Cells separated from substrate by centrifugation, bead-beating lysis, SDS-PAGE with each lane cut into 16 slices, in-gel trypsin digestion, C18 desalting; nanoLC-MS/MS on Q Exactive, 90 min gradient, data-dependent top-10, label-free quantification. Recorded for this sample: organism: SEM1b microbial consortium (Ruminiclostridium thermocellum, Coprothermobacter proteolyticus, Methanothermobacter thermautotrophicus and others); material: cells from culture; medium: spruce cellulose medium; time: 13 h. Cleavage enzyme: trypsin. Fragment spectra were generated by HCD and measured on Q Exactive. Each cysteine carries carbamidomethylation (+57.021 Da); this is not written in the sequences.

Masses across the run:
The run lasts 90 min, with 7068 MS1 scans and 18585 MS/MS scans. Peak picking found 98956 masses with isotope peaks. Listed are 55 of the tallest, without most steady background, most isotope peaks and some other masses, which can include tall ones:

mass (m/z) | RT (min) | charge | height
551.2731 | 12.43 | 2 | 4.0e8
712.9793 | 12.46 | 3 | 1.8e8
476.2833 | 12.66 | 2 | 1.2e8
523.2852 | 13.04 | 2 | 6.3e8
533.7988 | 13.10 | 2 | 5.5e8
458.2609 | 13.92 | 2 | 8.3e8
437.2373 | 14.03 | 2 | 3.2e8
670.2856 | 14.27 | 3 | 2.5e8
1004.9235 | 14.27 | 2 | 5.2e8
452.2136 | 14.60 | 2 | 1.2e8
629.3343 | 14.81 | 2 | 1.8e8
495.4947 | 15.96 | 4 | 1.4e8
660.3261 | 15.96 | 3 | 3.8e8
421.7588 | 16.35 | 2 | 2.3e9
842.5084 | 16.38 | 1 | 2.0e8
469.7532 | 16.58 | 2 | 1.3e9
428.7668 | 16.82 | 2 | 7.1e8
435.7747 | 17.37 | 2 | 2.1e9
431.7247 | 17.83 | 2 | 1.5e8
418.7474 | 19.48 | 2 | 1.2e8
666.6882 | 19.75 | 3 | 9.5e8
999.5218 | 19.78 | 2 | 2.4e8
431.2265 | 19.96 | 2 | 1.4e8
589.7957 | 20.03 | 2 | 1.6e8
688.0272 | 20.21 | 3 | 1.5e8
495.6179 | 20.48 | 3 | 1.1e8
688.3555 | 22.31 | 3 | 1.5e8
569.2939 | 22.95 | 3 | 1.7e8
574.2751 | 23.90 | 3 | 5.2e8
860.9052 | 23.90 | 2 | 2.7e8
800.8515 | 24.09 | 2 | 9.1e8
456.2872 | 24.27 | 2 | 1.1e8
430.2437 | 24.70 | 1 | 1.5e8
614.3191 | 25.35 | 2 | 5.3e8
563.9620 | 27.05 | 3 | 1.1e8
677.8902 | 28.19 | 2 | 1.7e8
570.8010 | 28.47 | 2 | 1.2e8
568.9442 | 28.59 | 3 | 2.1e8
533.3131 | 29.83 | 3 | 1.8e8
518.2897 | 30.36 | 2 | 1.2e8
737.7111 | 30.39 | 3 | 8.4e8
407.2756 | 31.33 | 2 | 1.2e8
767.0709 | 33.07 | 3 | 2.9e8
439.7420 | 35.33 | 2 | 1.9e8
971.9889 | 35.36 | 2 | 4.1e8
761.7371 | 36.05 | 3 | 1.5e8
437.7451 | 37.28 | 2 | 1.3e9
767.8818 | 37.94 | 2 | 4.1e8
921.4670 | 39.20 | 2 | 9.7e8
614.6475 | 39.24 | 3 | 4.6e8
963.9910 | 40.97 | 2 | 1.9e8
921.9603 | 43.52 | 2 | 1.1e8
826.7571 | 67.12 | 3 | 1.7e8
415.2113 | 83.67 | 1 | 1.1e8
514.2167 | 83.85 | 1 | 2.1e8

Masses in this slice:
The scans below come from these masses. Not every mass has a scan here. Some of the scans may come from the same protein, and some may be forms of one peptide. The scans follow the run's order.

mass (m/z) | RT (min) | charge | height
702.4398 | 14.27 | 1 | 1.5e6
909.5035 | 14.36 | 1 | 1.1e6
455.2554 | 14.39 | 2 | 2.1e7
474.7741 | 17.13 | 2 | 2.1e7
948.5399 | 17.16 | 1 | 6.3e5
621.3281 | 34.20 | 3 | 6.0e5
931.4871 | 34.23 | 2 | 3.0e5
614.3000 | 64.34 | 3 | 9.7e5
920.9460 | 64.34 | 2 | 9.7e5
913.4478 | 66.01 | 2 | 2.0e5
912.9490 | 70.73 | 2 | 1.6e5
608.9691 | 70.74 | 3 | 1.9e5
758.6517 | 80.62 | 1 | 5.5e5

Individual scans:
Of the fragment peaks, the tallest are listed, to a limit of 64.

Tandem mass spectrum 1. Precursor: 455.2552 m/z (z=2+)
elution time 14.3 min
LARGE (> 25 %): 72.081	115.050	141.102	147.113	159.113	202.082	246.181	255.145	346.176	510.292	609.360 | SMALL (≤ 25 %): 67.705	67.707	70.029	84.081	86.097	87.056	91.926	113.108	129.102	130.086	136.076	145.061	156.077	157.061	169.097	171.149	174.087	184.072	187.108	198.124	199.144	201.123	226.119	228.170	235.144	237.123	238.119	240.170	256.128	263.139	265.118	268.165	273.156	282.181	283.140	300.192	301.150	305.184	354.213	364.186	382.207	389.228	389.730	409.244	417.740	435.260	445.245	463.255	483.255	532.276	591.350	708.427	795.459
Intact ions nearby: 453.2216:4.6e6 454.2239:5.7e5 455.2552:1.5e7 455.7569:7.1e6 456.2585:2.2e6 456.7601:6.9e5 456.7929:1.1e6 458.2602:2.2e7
Candidate peptides:
#1 GGSVVTYVK - 99%
Protein: Indolepyruvate ferredoxin oxidoreductase subunit beta (Cthe_0614, A3DD20, Acetivibrio thermocellus)
Marked peaks: 609.360 is y5; 72.081 is immonium V; 159.113 is int(SV-CO); 510.292 is y4; 147.113 is y1; 246.181 is y2; 202.082 is b3; 115.050 is b2; 346.176 is int(VTY-H2O); 283.140 is b4-H2O; 136.076 is immonium Y; 130.086 is y1-NH3; 409.244 is y3; 87.056 is a2; 129.102 is y1-H2O; 184.072 is b3-H2O; 364.186 is int(VTY); 187.108 is int(SV); 265.118 is int(TY); 708.427 is y6; 84.081 is immonium K-NH3; 174.087 is a3; 273.156 is a4; 463.255 is int(VVTY); 169.097 is int(SV-H2O); 417.740 is y8-H2O 2+; 301.150 is b4; 235.144 is int(YV-CO); 171.149 is int(VV-CO); 237.123 is int(TY-CO); 145.061 is int(GS); 201.123 is int(VT); 795.459 is y7; 228.170 is y2-H2O; 199.144 is int(VV); 591.350 is y5-H2O; 382.207 is b5-H2O; 305.184 is y5 2+; 300.192 is int(VVT); 263.139 is int(YV); 282.181 is int(VVT-H2O); 389.228 is y7-H2O 2+; 483.255 is b6-H2O

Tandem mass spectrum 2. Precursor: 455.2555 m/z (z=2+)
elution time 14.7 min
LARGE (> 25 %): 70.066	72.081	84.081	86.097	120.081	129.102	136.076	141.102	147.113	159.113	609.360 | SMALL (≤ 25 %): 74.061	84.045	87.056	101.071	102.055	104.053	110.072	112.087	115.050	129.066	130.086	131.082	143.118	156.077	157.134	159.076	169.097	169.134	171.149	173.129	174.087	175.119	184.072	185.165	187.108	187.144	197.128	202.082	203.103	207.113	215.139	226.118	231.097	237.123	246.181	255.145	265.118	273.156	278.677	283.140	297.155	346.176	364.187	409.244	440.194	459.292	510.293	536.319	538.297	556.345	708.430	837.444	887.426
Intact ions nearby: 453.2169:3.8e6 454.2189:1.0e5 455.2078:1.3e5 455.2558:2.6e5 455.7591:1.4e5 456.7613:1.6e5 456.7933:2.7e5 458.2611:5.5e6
The same precursor as scan 1 and at about the same time. Shared peaks include scan 1's b2, b3, y1, y2, y3, y4, y5 and y6.
Candidate peptides:
#1 GGSVVTYVK - 99%
Protein: Indolepyruvate ferredoxin oxidoreductase subunit beta (Cthe_0614, A3DD20, Acetivibrio thermocellus)
Marked peaks: 72.081 is immonium V; 129.102 is y1-H2O; 136.076 is immonium Y; 147.113 is y1; 609.360 is y5; 84.081 is immonium K-NH3; 130.086 is y1-NH3; 510.293 is y4; 246.181 is y2; 87.056 is a2; 202.082 is b3; 346.176 is int(VTY-H2O); 115.050 is b2; 283.140 is b4-H2O; 409.244 is y3; 74.061 is immonium T; 364.187 is int(VTY); 184.072 is b3-H2O; 708.430 is y6; 174.087 is a3

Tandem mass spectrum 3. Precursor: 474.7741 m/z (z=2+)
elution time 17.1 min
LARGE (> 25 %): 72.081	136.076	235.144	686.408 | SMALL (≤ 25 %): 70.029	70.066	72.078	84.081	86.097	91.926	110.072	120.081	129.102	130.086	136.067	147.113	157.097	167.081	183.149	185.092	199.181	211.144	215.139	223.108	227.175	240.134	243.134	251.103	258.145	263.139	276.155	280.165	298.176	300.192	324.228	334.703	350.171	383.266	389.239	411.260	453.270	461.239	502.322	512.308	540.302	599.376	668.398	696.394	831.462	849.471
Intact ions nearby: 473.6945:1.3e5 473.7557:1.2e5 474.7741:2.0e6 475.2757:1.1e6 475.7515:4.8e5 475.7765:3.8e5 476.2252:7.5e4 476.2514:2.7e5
Candidate peptides:
#1 VYSPIIEK - 99%
Protein: Indolepyruvate ferredoxin oxidoreductase subunit beta (Cthe_0614, A3DD20, Acetivibrio thermocellus)
Marked peaks: 136.076 is immonium Y; 72.081 is immonium V; 235.144 is a2; 686.408 is y6; 86.097 is immonium L/I; 263.139 is b2; 298.176 is int(SPI); 389.239 is y3; 599.376 is y5; 211.144 is int(PI); 147.113 is y1; 276.155 is y2; 300.192 is y5 2+; 70.066 is immonium P; 183.149 is int(PI-CO); 129.102 is y1-H2O; 258.145 is y2-H2O; 849.471 is y7; 411.260 is int(SPII); 185.092 is int(SP); 84.081 is immonium K-NH3; 251.103 is int(YS); 130.086 is y1-NH3; 280.165 is int(SPI-H2O); 324.228 is int(PII); 157.097 is int(SP-CO); 453.270 is int(PIIE); 502.322 is y4; 334.703 is y6-H2O 2+; 831.462 is y7-H2O; 668.398 is y6-H2O; 461.239 is int(YSPI); 223.108 is int(YS-CO); 243.134 is int(IE); 199.181 is int(II-CO); 350.171 is b3; 227.175 is int(II); 215.139 is int(IE-CO); 167.081 is int(SP-H2O)

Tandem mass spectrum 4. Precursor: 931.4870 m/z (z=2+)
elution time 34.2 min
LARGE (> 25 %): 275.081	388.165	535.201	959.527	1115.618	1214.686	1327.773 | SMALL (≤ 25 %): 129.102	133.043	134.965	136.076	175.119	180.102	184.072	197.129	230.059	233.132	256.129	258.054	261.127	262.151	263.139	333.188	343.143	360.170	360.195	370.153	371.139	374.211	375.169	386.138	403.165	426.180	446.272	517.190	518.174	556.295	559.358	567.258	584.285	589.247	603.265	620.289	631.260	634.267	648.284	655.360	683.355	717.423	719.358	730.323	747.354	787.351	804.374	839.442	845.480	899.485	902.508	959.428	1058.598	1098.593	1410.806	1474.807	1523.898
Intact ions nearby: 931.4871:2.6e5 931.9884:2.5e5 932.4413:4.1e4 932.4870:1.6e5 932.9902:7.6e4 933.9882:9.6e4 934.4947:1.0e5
Candidate peptides:
#1 CNIM(ox)IVGVGGQGTLLASR - 99%
Protein: Indolepyruvate ferredoxin oxidoreductase subunit beta (Cthe_0614, A3DD20, Acetivibrio thermocellus)
Marked peaks: 1115.618 is y12; 959.527 is y10; 1214.686 is y13; 388.165 is b3; 535.201 is b4; 275.081 is b2; 1327.773 is y14; 1058.598 is y11; 1410.806 is y15-CH4SO; 261.127 is int(IM(ox)); 518.174 is b4-NH3; 333.188 is y3; 648.284 is b5; 902.508 is y9; 1474.807 is y15; 360.170 is a3; 262.151 is y2; 175.119 is y1; 717.423 is y7; 620.289 is a5; 446.272 is y4; 747.354 is b6; 371.139 is b3-NH3; 374.211 is int(IM(ox)I); 559.358 is y5; 375.169 is int(NIM(ox)); 360.195 is int(M(ox)IV); 258.054 is b2-NH3; 584.285 is b5-CH4SO; 631.260 is b5-NH3; 133.043 is a1; 845.480 is y8; 899.485 is parent-CH4SO 2+; 1523.898 is y16-CH4SO; 683.355 is b6-CH4SO; 517.190 is b4-H2O; 233.132 is int(IM(ox)-CO); 719.358 is a6; 787.351 is b7-NH3; 804.374 is b7; 730.323 is b6-NH3; 839.442 is b8-CH4SO; 1098.593 is y12-NH3; 370.153 is b3-H2O

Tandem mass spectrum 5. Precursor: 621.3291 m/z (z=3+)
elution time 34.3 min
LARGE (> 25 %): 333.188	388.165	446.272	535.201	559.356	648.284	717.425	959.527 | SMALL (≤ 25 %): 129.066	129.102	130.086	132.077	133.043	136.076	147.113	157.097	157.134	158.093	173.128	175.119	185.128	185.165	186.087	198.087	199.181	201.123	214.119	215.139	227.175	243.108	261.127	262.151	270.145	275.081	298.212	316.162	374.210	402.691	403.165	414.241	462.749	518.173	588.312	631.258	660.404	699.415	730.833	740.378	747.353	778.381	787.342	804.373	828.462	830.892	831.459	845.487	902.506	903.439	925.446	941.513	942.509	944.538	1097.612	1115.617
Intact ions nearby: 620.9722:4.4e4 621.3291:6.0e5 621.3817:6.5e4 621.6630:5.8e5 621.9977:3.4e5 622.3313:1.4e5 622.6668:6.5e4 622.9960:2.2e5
Same neutral mass as scan 4, at another charge and at about the same time. The peaks in common include scan 4's y3, y4, y5, y7, y8, y9, y10 and y12.
Candidate peptides:
#1 CNIM(ox)IVGVGGQGTLLASR - 99%
Protein: Indolepyruvate ferredoxin oxidoreductase subunit beta (Cthe_0614, A3DD20, Acetivibrio thermocellus)
Marked peaks: 717.425 is y7; 959.527 is y10; 446.272 is y4; 535.201 is b4; 333.188 is y3; 559.356 is y5; 648.284 is b5; 388.165 is b3; 129.102 is int(VG-CO); 275.081 is b2; 660.404 is y6; 804.373 is b7; 1115.617 is y12; 175.119 is y1; 902.506 is y9; 262.151 is y2; 243.108 is int(GGQ); 845.487 is y8; 747.353 is b6; 942.509 is y10-NH3; 261.127 is int(IM(ox)); 699.415 is y7-H2O; 185.128 is int(LA); 186.087 is int(GQ); 157.097 is int(VG); 941.513 is y10-H2O; 414.241 is y8-H2O 2+; 199.181 is int(LL-CO); 298.212 is int(LLA); 214.119 is int(GVG); 631.258 is b5-NH3; 518.173 is b4-NH3; 215.139 is int(TL); 787.342 is b7-NH3; 1097.612 is y12-H2O; 158.093 is y1-NH3; 740.378 is b7-CH4SO; 157.134 is int(LA-CO); 227.175 is int(LL); 316.162 is y3-NH3; 828.462 is y8-NH3; 903.439 is b8; 133.043 is a1; 374.210 is int(IM(ox)I)

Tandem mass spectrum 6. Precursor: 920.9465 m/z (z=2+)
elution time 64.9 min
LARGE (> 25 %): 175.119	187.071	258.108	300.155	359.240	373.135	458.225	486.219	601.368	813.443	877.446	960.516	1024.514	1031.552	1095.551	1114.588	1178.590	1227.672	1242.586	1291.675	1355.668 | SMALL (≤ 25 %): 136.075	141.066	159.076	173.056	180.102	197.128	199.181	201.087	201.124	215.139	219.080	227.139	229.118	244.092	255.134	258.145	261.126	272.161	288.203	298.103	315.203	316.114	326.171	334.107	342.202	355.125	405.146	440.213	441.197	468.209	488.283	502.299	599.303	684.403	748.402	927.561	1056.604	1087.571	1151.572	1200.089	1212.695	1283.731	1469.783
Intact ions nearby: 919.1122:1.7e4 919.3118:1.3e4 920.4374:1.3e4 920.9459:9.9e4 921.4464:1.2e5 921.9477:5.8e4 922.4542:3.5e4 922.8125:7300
Candidate peptides:
#1 GEADIIM(ox)AFEM(ox)LEALR - 99%
Protein: Indolepyruvate ferredoxin oxidoreductase subunit beta (Cthe_0614, A3DD20, Acetivibrio thermocellus)
Marked peaks: 1178.590 is y10-CH4SO; 373.135 is b4; 187.071 is b2; 1095.551 is y9; 1242.586 is y10; 1291.675 is y11-CH4SO; 486.219 is b5; 1031.552 is y9-CH4SO; 960.516 is y8-CH4SO; 1024.514 is y8; 258.108 is b3; 300.155 is int(ADI); 458.225 is a5; 1355.668 is y11; 877.446 is y7; 601.368 is y5; 359.240 is y3; 813.443 is y7-CH4SO; 175.119 is y1; 468.209 is b5-H2O; 159.076 is a2; 488.283 is y4; 288.203 is y2; 261.126 is int(IM(ox)); 684.403 is y6-CH4SO; 748.402 is y6; 229.118 is int(DI); 316.114 is int(EAD); 201.124 is int(DI-CO); 599.303 is b6; 355.125 is b4-H2O; 298.103 is int(EAD-H2O); 201.087 is int(EA); 219.080 is int(M(ox)A); 342.202 is int(DII)

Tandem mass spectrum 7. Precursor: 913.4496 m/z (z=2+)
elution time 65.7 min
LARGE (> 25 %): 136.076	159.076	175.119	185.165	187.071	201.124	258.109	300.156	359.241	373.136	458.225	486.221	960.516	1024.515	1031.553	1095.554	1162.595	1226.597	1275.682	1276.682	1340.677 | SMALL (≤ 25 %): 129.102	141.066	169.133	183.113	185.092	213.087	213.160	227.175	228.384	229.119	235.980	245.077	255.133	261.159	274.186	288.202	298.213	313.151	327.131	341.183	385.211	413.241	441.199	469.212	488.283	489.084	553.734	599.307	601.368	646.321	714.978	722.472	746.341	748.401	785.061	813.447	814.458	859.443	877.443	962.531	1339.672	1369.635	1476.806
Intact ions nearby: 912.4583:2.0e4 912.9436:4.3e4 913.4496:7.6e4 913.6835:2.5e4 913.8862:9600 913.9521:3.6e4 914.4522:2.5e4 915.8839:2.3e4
Candidate peptides:
#1 GEADIIMAFEM(ox)LEALR isolated at M+1 - 99%
Protein: Indolepyruvate ferredoxin oxidoreductase subunit beta (Cthe_0614, A3DD20, Acetivibrio thermocellus)
Marked peaks: 1162.595 is y10-CH4SO; 187.071 is b2; 1226.597 is y10; 373.136 is b4; 1031.553 is y9-CH4SO; 486.221 is b5; 1276.682 is y11-CH4SO isotope; 1275.682 is y11-CH4SO; 258.109 is b3; 1340.677 is y11 isotope; 458.225 is a5; 960.516 is y8-CH4SO; 175.119 is y1; 1095.554 is y9; 1024.515 is y8; 159.076 is a2; 300.156 is int(ADI); 359.241 is y3; 488.283 is y4; 814.458 is y7-CH4SO isotope; 1339.672 is y11; 813.447 is y7-CH4SO; 599.307 is b6; 877.443 is y7; 748.401 is y6; 413.241 is int(ADII); 288.202 is y2; 601.368 is y5; 859.443 is y7-H2O

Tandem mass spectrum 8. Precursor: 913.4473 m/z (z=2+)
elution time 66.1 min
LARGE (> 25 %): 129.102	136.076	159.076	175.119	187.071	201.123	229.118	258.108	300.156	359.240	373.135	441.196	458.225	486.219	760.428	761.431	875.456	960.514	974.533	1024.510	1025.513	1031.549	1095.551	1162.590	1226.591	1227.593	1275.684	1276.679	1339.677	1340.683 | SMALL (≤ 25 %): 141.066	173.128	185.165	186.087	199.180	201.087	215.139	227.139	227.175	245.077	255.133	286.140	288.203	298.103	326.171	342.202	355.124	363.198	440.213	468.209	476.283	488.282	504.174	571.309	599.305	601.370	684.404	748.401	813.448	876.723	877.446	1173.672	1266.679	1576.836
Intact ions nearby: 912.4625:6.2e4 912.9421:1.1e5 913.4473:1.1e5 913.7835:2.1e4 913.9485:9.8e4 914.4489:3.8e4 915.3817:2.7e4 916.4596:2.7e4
Candidate peptides:
#1 GEADIIMAFEM(ox)LEALR isolated at M+1 - 99%
Protein: Indolepyruvate ferredoxin oxidoreductase subunit beta (Cthe_0614, A3DD20, Acetivibrio thermocellus)
Marked peaks: 1162.590 is y10-CH4SO; 187.071 is b2; 373.135 is b4; 1276.679 is y11-CH4SO isotope; 1227.593 is y10 isotope; 1226.591 is y10; 486.219 is b5; 1031.549 is y9-CH4SO; 258.108 is b3; 175.119 is y1; 1095.551 is y9; 1275.684 is y11-CH4SO; 960.514 is y8-CH4SO; 359.240 is y3; 1340.683 is y11 isotope; 458.225 is a5; 1339.677 is y11; 300.156 is int(ADI); 1025.513 is y8 isotope; 1024.510 is y8; 159.076 is a2; 877.446 is y7; 813.448 is y7-CH4SO; 684.404 is y6-CH4SO; 288.203 is y2; 748.401 is y6; 468.209 is b5-H2O; 599.305 is b6; 488.282 is y4; 601.370 is y5; 355.124 is b4-H2O; 571.309 is a6; 342.202 is int(DII)

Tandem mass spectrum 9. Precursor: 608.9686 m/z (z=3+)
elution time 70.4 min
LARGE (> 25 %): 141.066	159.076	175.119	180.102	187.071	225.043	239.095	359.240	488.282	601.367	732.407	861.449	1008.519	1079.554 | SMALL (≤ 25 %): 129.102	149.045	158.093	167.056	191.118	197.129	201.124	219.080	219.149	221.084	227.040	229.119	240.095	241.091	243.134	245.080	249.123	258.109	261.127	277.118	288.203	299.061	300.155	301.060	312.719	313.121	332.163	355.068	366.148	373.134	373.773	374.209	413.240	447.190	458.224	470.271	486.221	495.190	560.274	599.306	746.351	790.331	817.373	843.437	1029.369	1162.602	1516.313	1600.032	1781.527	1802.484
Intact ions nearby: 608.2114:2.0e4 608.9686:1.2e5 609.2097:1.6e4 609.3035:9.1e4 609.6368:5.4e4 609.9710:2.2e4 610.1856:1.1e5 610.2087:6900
Against scan 6, this peptide measures about 15.99 Da lighter. Recurring here: that scan's b4, b5, b6, y1, y2, y3, y4 and y5. Shifted by that mass: scan 6's y6 to 732.407, y7 to 861.449, y8 to 1008.519, y9 to 1079.554.
Candidate peptides:
#1 GEADIIM(ox)AFEMLEALR - 99%
Protein: Indolepyruvate ferredoxin oxidoreductase subunit beta (Cthe_0614, A3DD20, Acetivibrio thermocellus)
Marked peaks: 488.282 is y4; 732.407 is y6; 187.071 is b2; 861.449 is y7; 601.367 is y5; 159.076 is a2; 359.240 is y3; 1079.554 is y9; 175.119 is y1; 1008.519 is y8; 486.221 is b5; 373.134 is b4; 219.080 is int(M(ox)A); 300.155 is int(ADI); 843.437 is y7-H2O; 277.118 is int(FE); 261.127 is int(IM(ox)); 229.119 is int(DI); 243.134 is int(LE); 288.203 is y2; 458.224 is a5; 249.123 is int(FE-CO); 374.209 is int(IIM(ox)); 817.373 is b8; 599.306 is b6; 366.148 is int(M(ox)AF); 258.109 is b3; 240.095 is b3-H2O; 495.190 is int(M(ox)AFE); 201.124 is int(DI-CO); 332.163 is int(IM(ox)A); 470.271 is y4-H2O; 413.240 is int(ADII); 158.093 is y1-NH3

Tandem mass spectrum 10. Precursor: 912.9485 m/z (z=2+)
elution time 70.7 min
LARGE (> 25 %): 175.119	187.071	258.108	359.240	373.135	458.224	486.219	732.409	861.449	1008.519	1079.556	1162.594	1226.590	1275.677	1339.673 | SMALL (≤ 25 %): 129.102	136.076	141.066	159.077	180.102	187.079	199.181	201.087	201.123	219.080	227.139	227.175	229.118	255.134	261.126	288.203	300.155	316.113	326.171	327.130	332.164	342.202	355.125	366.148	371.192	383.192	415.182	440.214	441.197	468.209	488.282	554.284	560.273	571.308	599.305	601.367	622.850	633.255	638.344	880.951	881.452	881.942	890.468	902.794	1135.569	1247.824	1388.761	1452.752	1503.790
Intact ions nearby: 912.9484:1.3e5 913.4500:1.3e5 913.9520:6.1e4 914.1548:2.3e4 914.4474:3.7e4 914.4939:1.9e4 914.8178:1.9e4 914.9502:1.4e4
The same neutral mass as scan 9, in a different charge state and at about the same time. Shared peaks include scan 9's y2, y3, y4, y5, y6, y7, y8 and y9.
Candidate peptides:
#1 GEADIIM(ox)AFEMLEALR - 99%
Protein: Indolepyruvate ferredoxin oxidoreductase subunit beta (Cthe_0614, A3DD20, Acetivibrio thermocellus)
Marked peaks: 1162.594 is y10-CH4SO; 1079.556 is y9; 1275.677 is y11-CH4SO; 187.071 is b2; 373.135 is b4; 1008.519 is y8; 1226.590 is y10; 861.449 is y7; 1339.673 is y11; 486.219 is b5; 175.119 is y1; 258.108 is b3; 359.240 is y3; 458.224 is a5; 732.409 is y6; 300.155 is int(ADI); 601.367 is y5; 488.282 is y4; 159.077 is a2; 468.209 is b5-H2O; 261.126 is int(IM(ox)); 229.118 is int(DI); 201.123 is int(DI-CO); 355.125 is b4-H2O; 332.164 is int(IM(ox)A); 1388.761 is y12-CH4SO; 288.203 is y2; 199.181 is int(II-CO); 881.452 is parent-CH4SO 2+ isotope; 1503.790 is y13-CH4SO; 219.080 is int(M(ox)A); 571.308 is a6; 201.087 is int(EA); 316.113 is int(EAD); 880.951 is parent-CH4SO 2+; 342.202 is int(DII); 1452.752 is y12; 366.148 is int(M(ox)AF); 599.305 is b6; 227.175 is int(II)

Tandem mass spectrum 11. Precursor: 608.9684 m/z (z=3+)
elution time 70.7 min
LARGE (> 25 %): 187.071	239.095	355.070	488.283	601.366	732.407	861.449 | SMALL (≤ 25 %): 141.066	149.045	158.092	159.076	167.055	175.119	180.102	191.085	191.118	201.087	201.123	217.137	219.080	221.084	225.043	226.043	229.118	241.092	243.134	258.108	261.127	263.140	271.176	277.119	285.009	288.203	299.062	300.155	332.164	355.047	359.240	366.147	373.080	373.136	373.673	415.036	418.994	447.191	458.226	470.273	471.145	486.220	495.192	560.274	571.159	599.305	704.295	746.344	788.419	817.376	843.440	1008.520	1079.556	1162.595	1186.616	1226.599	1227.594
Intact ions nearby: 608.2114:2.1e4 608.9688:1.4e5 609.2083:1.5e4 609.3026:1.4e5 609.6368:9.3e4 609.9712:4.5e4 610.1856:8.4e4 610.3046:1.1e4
The same precursor as scan 9 and at about the same time. The peaks in common include that scan's y2, y3, y4, y5, y6, y7, y8 and y9.
Candidate peptides:
#1 GEADIIM(ox)AFEMLEALR - 99%
Protein: Indolepyruvate ferredoxin oxidoreductase subunit beta (Cthe_0614, A3DD20, Acetivibrio thermocellus)
Marked peaks: 488.283 is y4; 187.071 is b2; 732.407 is y6; 861.449 is y7; 601.366 is y5; 159.076 is a2; 359.240 is y3; 175.119 is y1; 1008.520 is y8; 1079.556 is y9; 261.127 is int(IM(ox)); 300.155 is int(ADI); 373.136 is b4; 1162.595 is y10-CH4SO; 219.080 is int(M(ox)A); 486.220 is b5; 288.203 is y2; 229.118 is int(DI); 191.085 is int(M(ox)A-CO); 599.305 is b6; 843.440 is y7-H2O; 1227.594 is y10 isotope; 366.147 is int(M(ox)AF); 817.376 is b8; 158.092 is y1-NH3; 201.123 is int(DI-CO); 201.087 is int(EA); 458.226 is a5; 746.344 is b7; 470.273 is y4-H2O; 277.119 is int(FE); 258.108 is b3; 243.134 is int(LE); 495.192 is int(M(ox)AFE); 1226.599 is y10; 332.164 is int(IM(ox)A); 271.176 is y2-NH3

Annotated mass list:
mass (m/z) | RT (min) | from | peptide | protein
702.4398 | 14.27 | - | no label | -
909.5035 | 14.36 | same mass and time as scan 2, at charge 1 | GGSVVTYVK | Indolepyruvate ferredoxin oxidoreductase subunit beta (A3DD20)
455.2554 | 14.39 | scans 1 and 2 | GGSVVTYVK | Indolepyruvate ferredoxin oxidoreductase subunit beta (A3DD20)
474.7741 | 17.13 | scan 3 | VYSPIIEK | Indolepyruvate ferredoxin oxidoreductase subunit beta (A3DD20)
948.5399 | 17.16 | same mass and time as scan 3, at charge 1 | VYSPIIEK | Indolepyruvate ferredoxin oxidoreductase subunit beta (A3DD20)
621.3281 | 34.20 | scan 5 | CNIM(ox)IVGVGGQGTLLASR | Indolepyruvate ferredoxin oxidoreductase subunit beta (A3DD20)
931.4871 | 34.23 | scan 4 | CNIM(ox)IVGVGGQGTLLASR | Indolepyruvate ferredoxin oxidoreductase subunit beta (A3DD20)
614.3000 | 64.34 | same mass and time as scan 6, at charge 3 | GEADIIM(ox)AFEM(ox)LEALR | Indolepyruvate ferredoxin oxidoreductase subunit beta (A3DD20)
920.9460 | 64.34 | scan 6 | GEADIIM(ox)AFEM(ox)LEALR | Indolepyruvate ferredoxin oxidoreductase subunit beta (A3DD20)
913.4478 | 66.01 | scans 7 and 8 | GEADIIMAFEM(ox)LEALR isolated at M+1 | Indolepyruvate ferredoxin oxidoreductase subunit beta (A3DD20)
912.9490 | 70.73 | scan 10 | GEADIIM(ox)AFEMLEALR | Indolepyruvate ferredoxin oxidoreductase subunit beta (A3DD20)
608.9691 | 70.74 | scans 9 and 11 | GEADIIM(ox)AFEMLEALR | Indolepyruvate ferredoxin oxidoreductase subunit beta (A3DD20)
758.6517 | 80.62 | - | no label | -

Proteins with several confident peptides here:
- Scans 1, 2, 3, 4, 5, 6, 7, 8, 9, 10 and 11: 4 peptides of Indolepyruvate ferredoxin oxidoreductase subunit beta (Cthe_0614, A3DD20, Acetivibrio thermocellus). These scans cover residues 4-21, 46-54 and 59-82 of its 191 residues.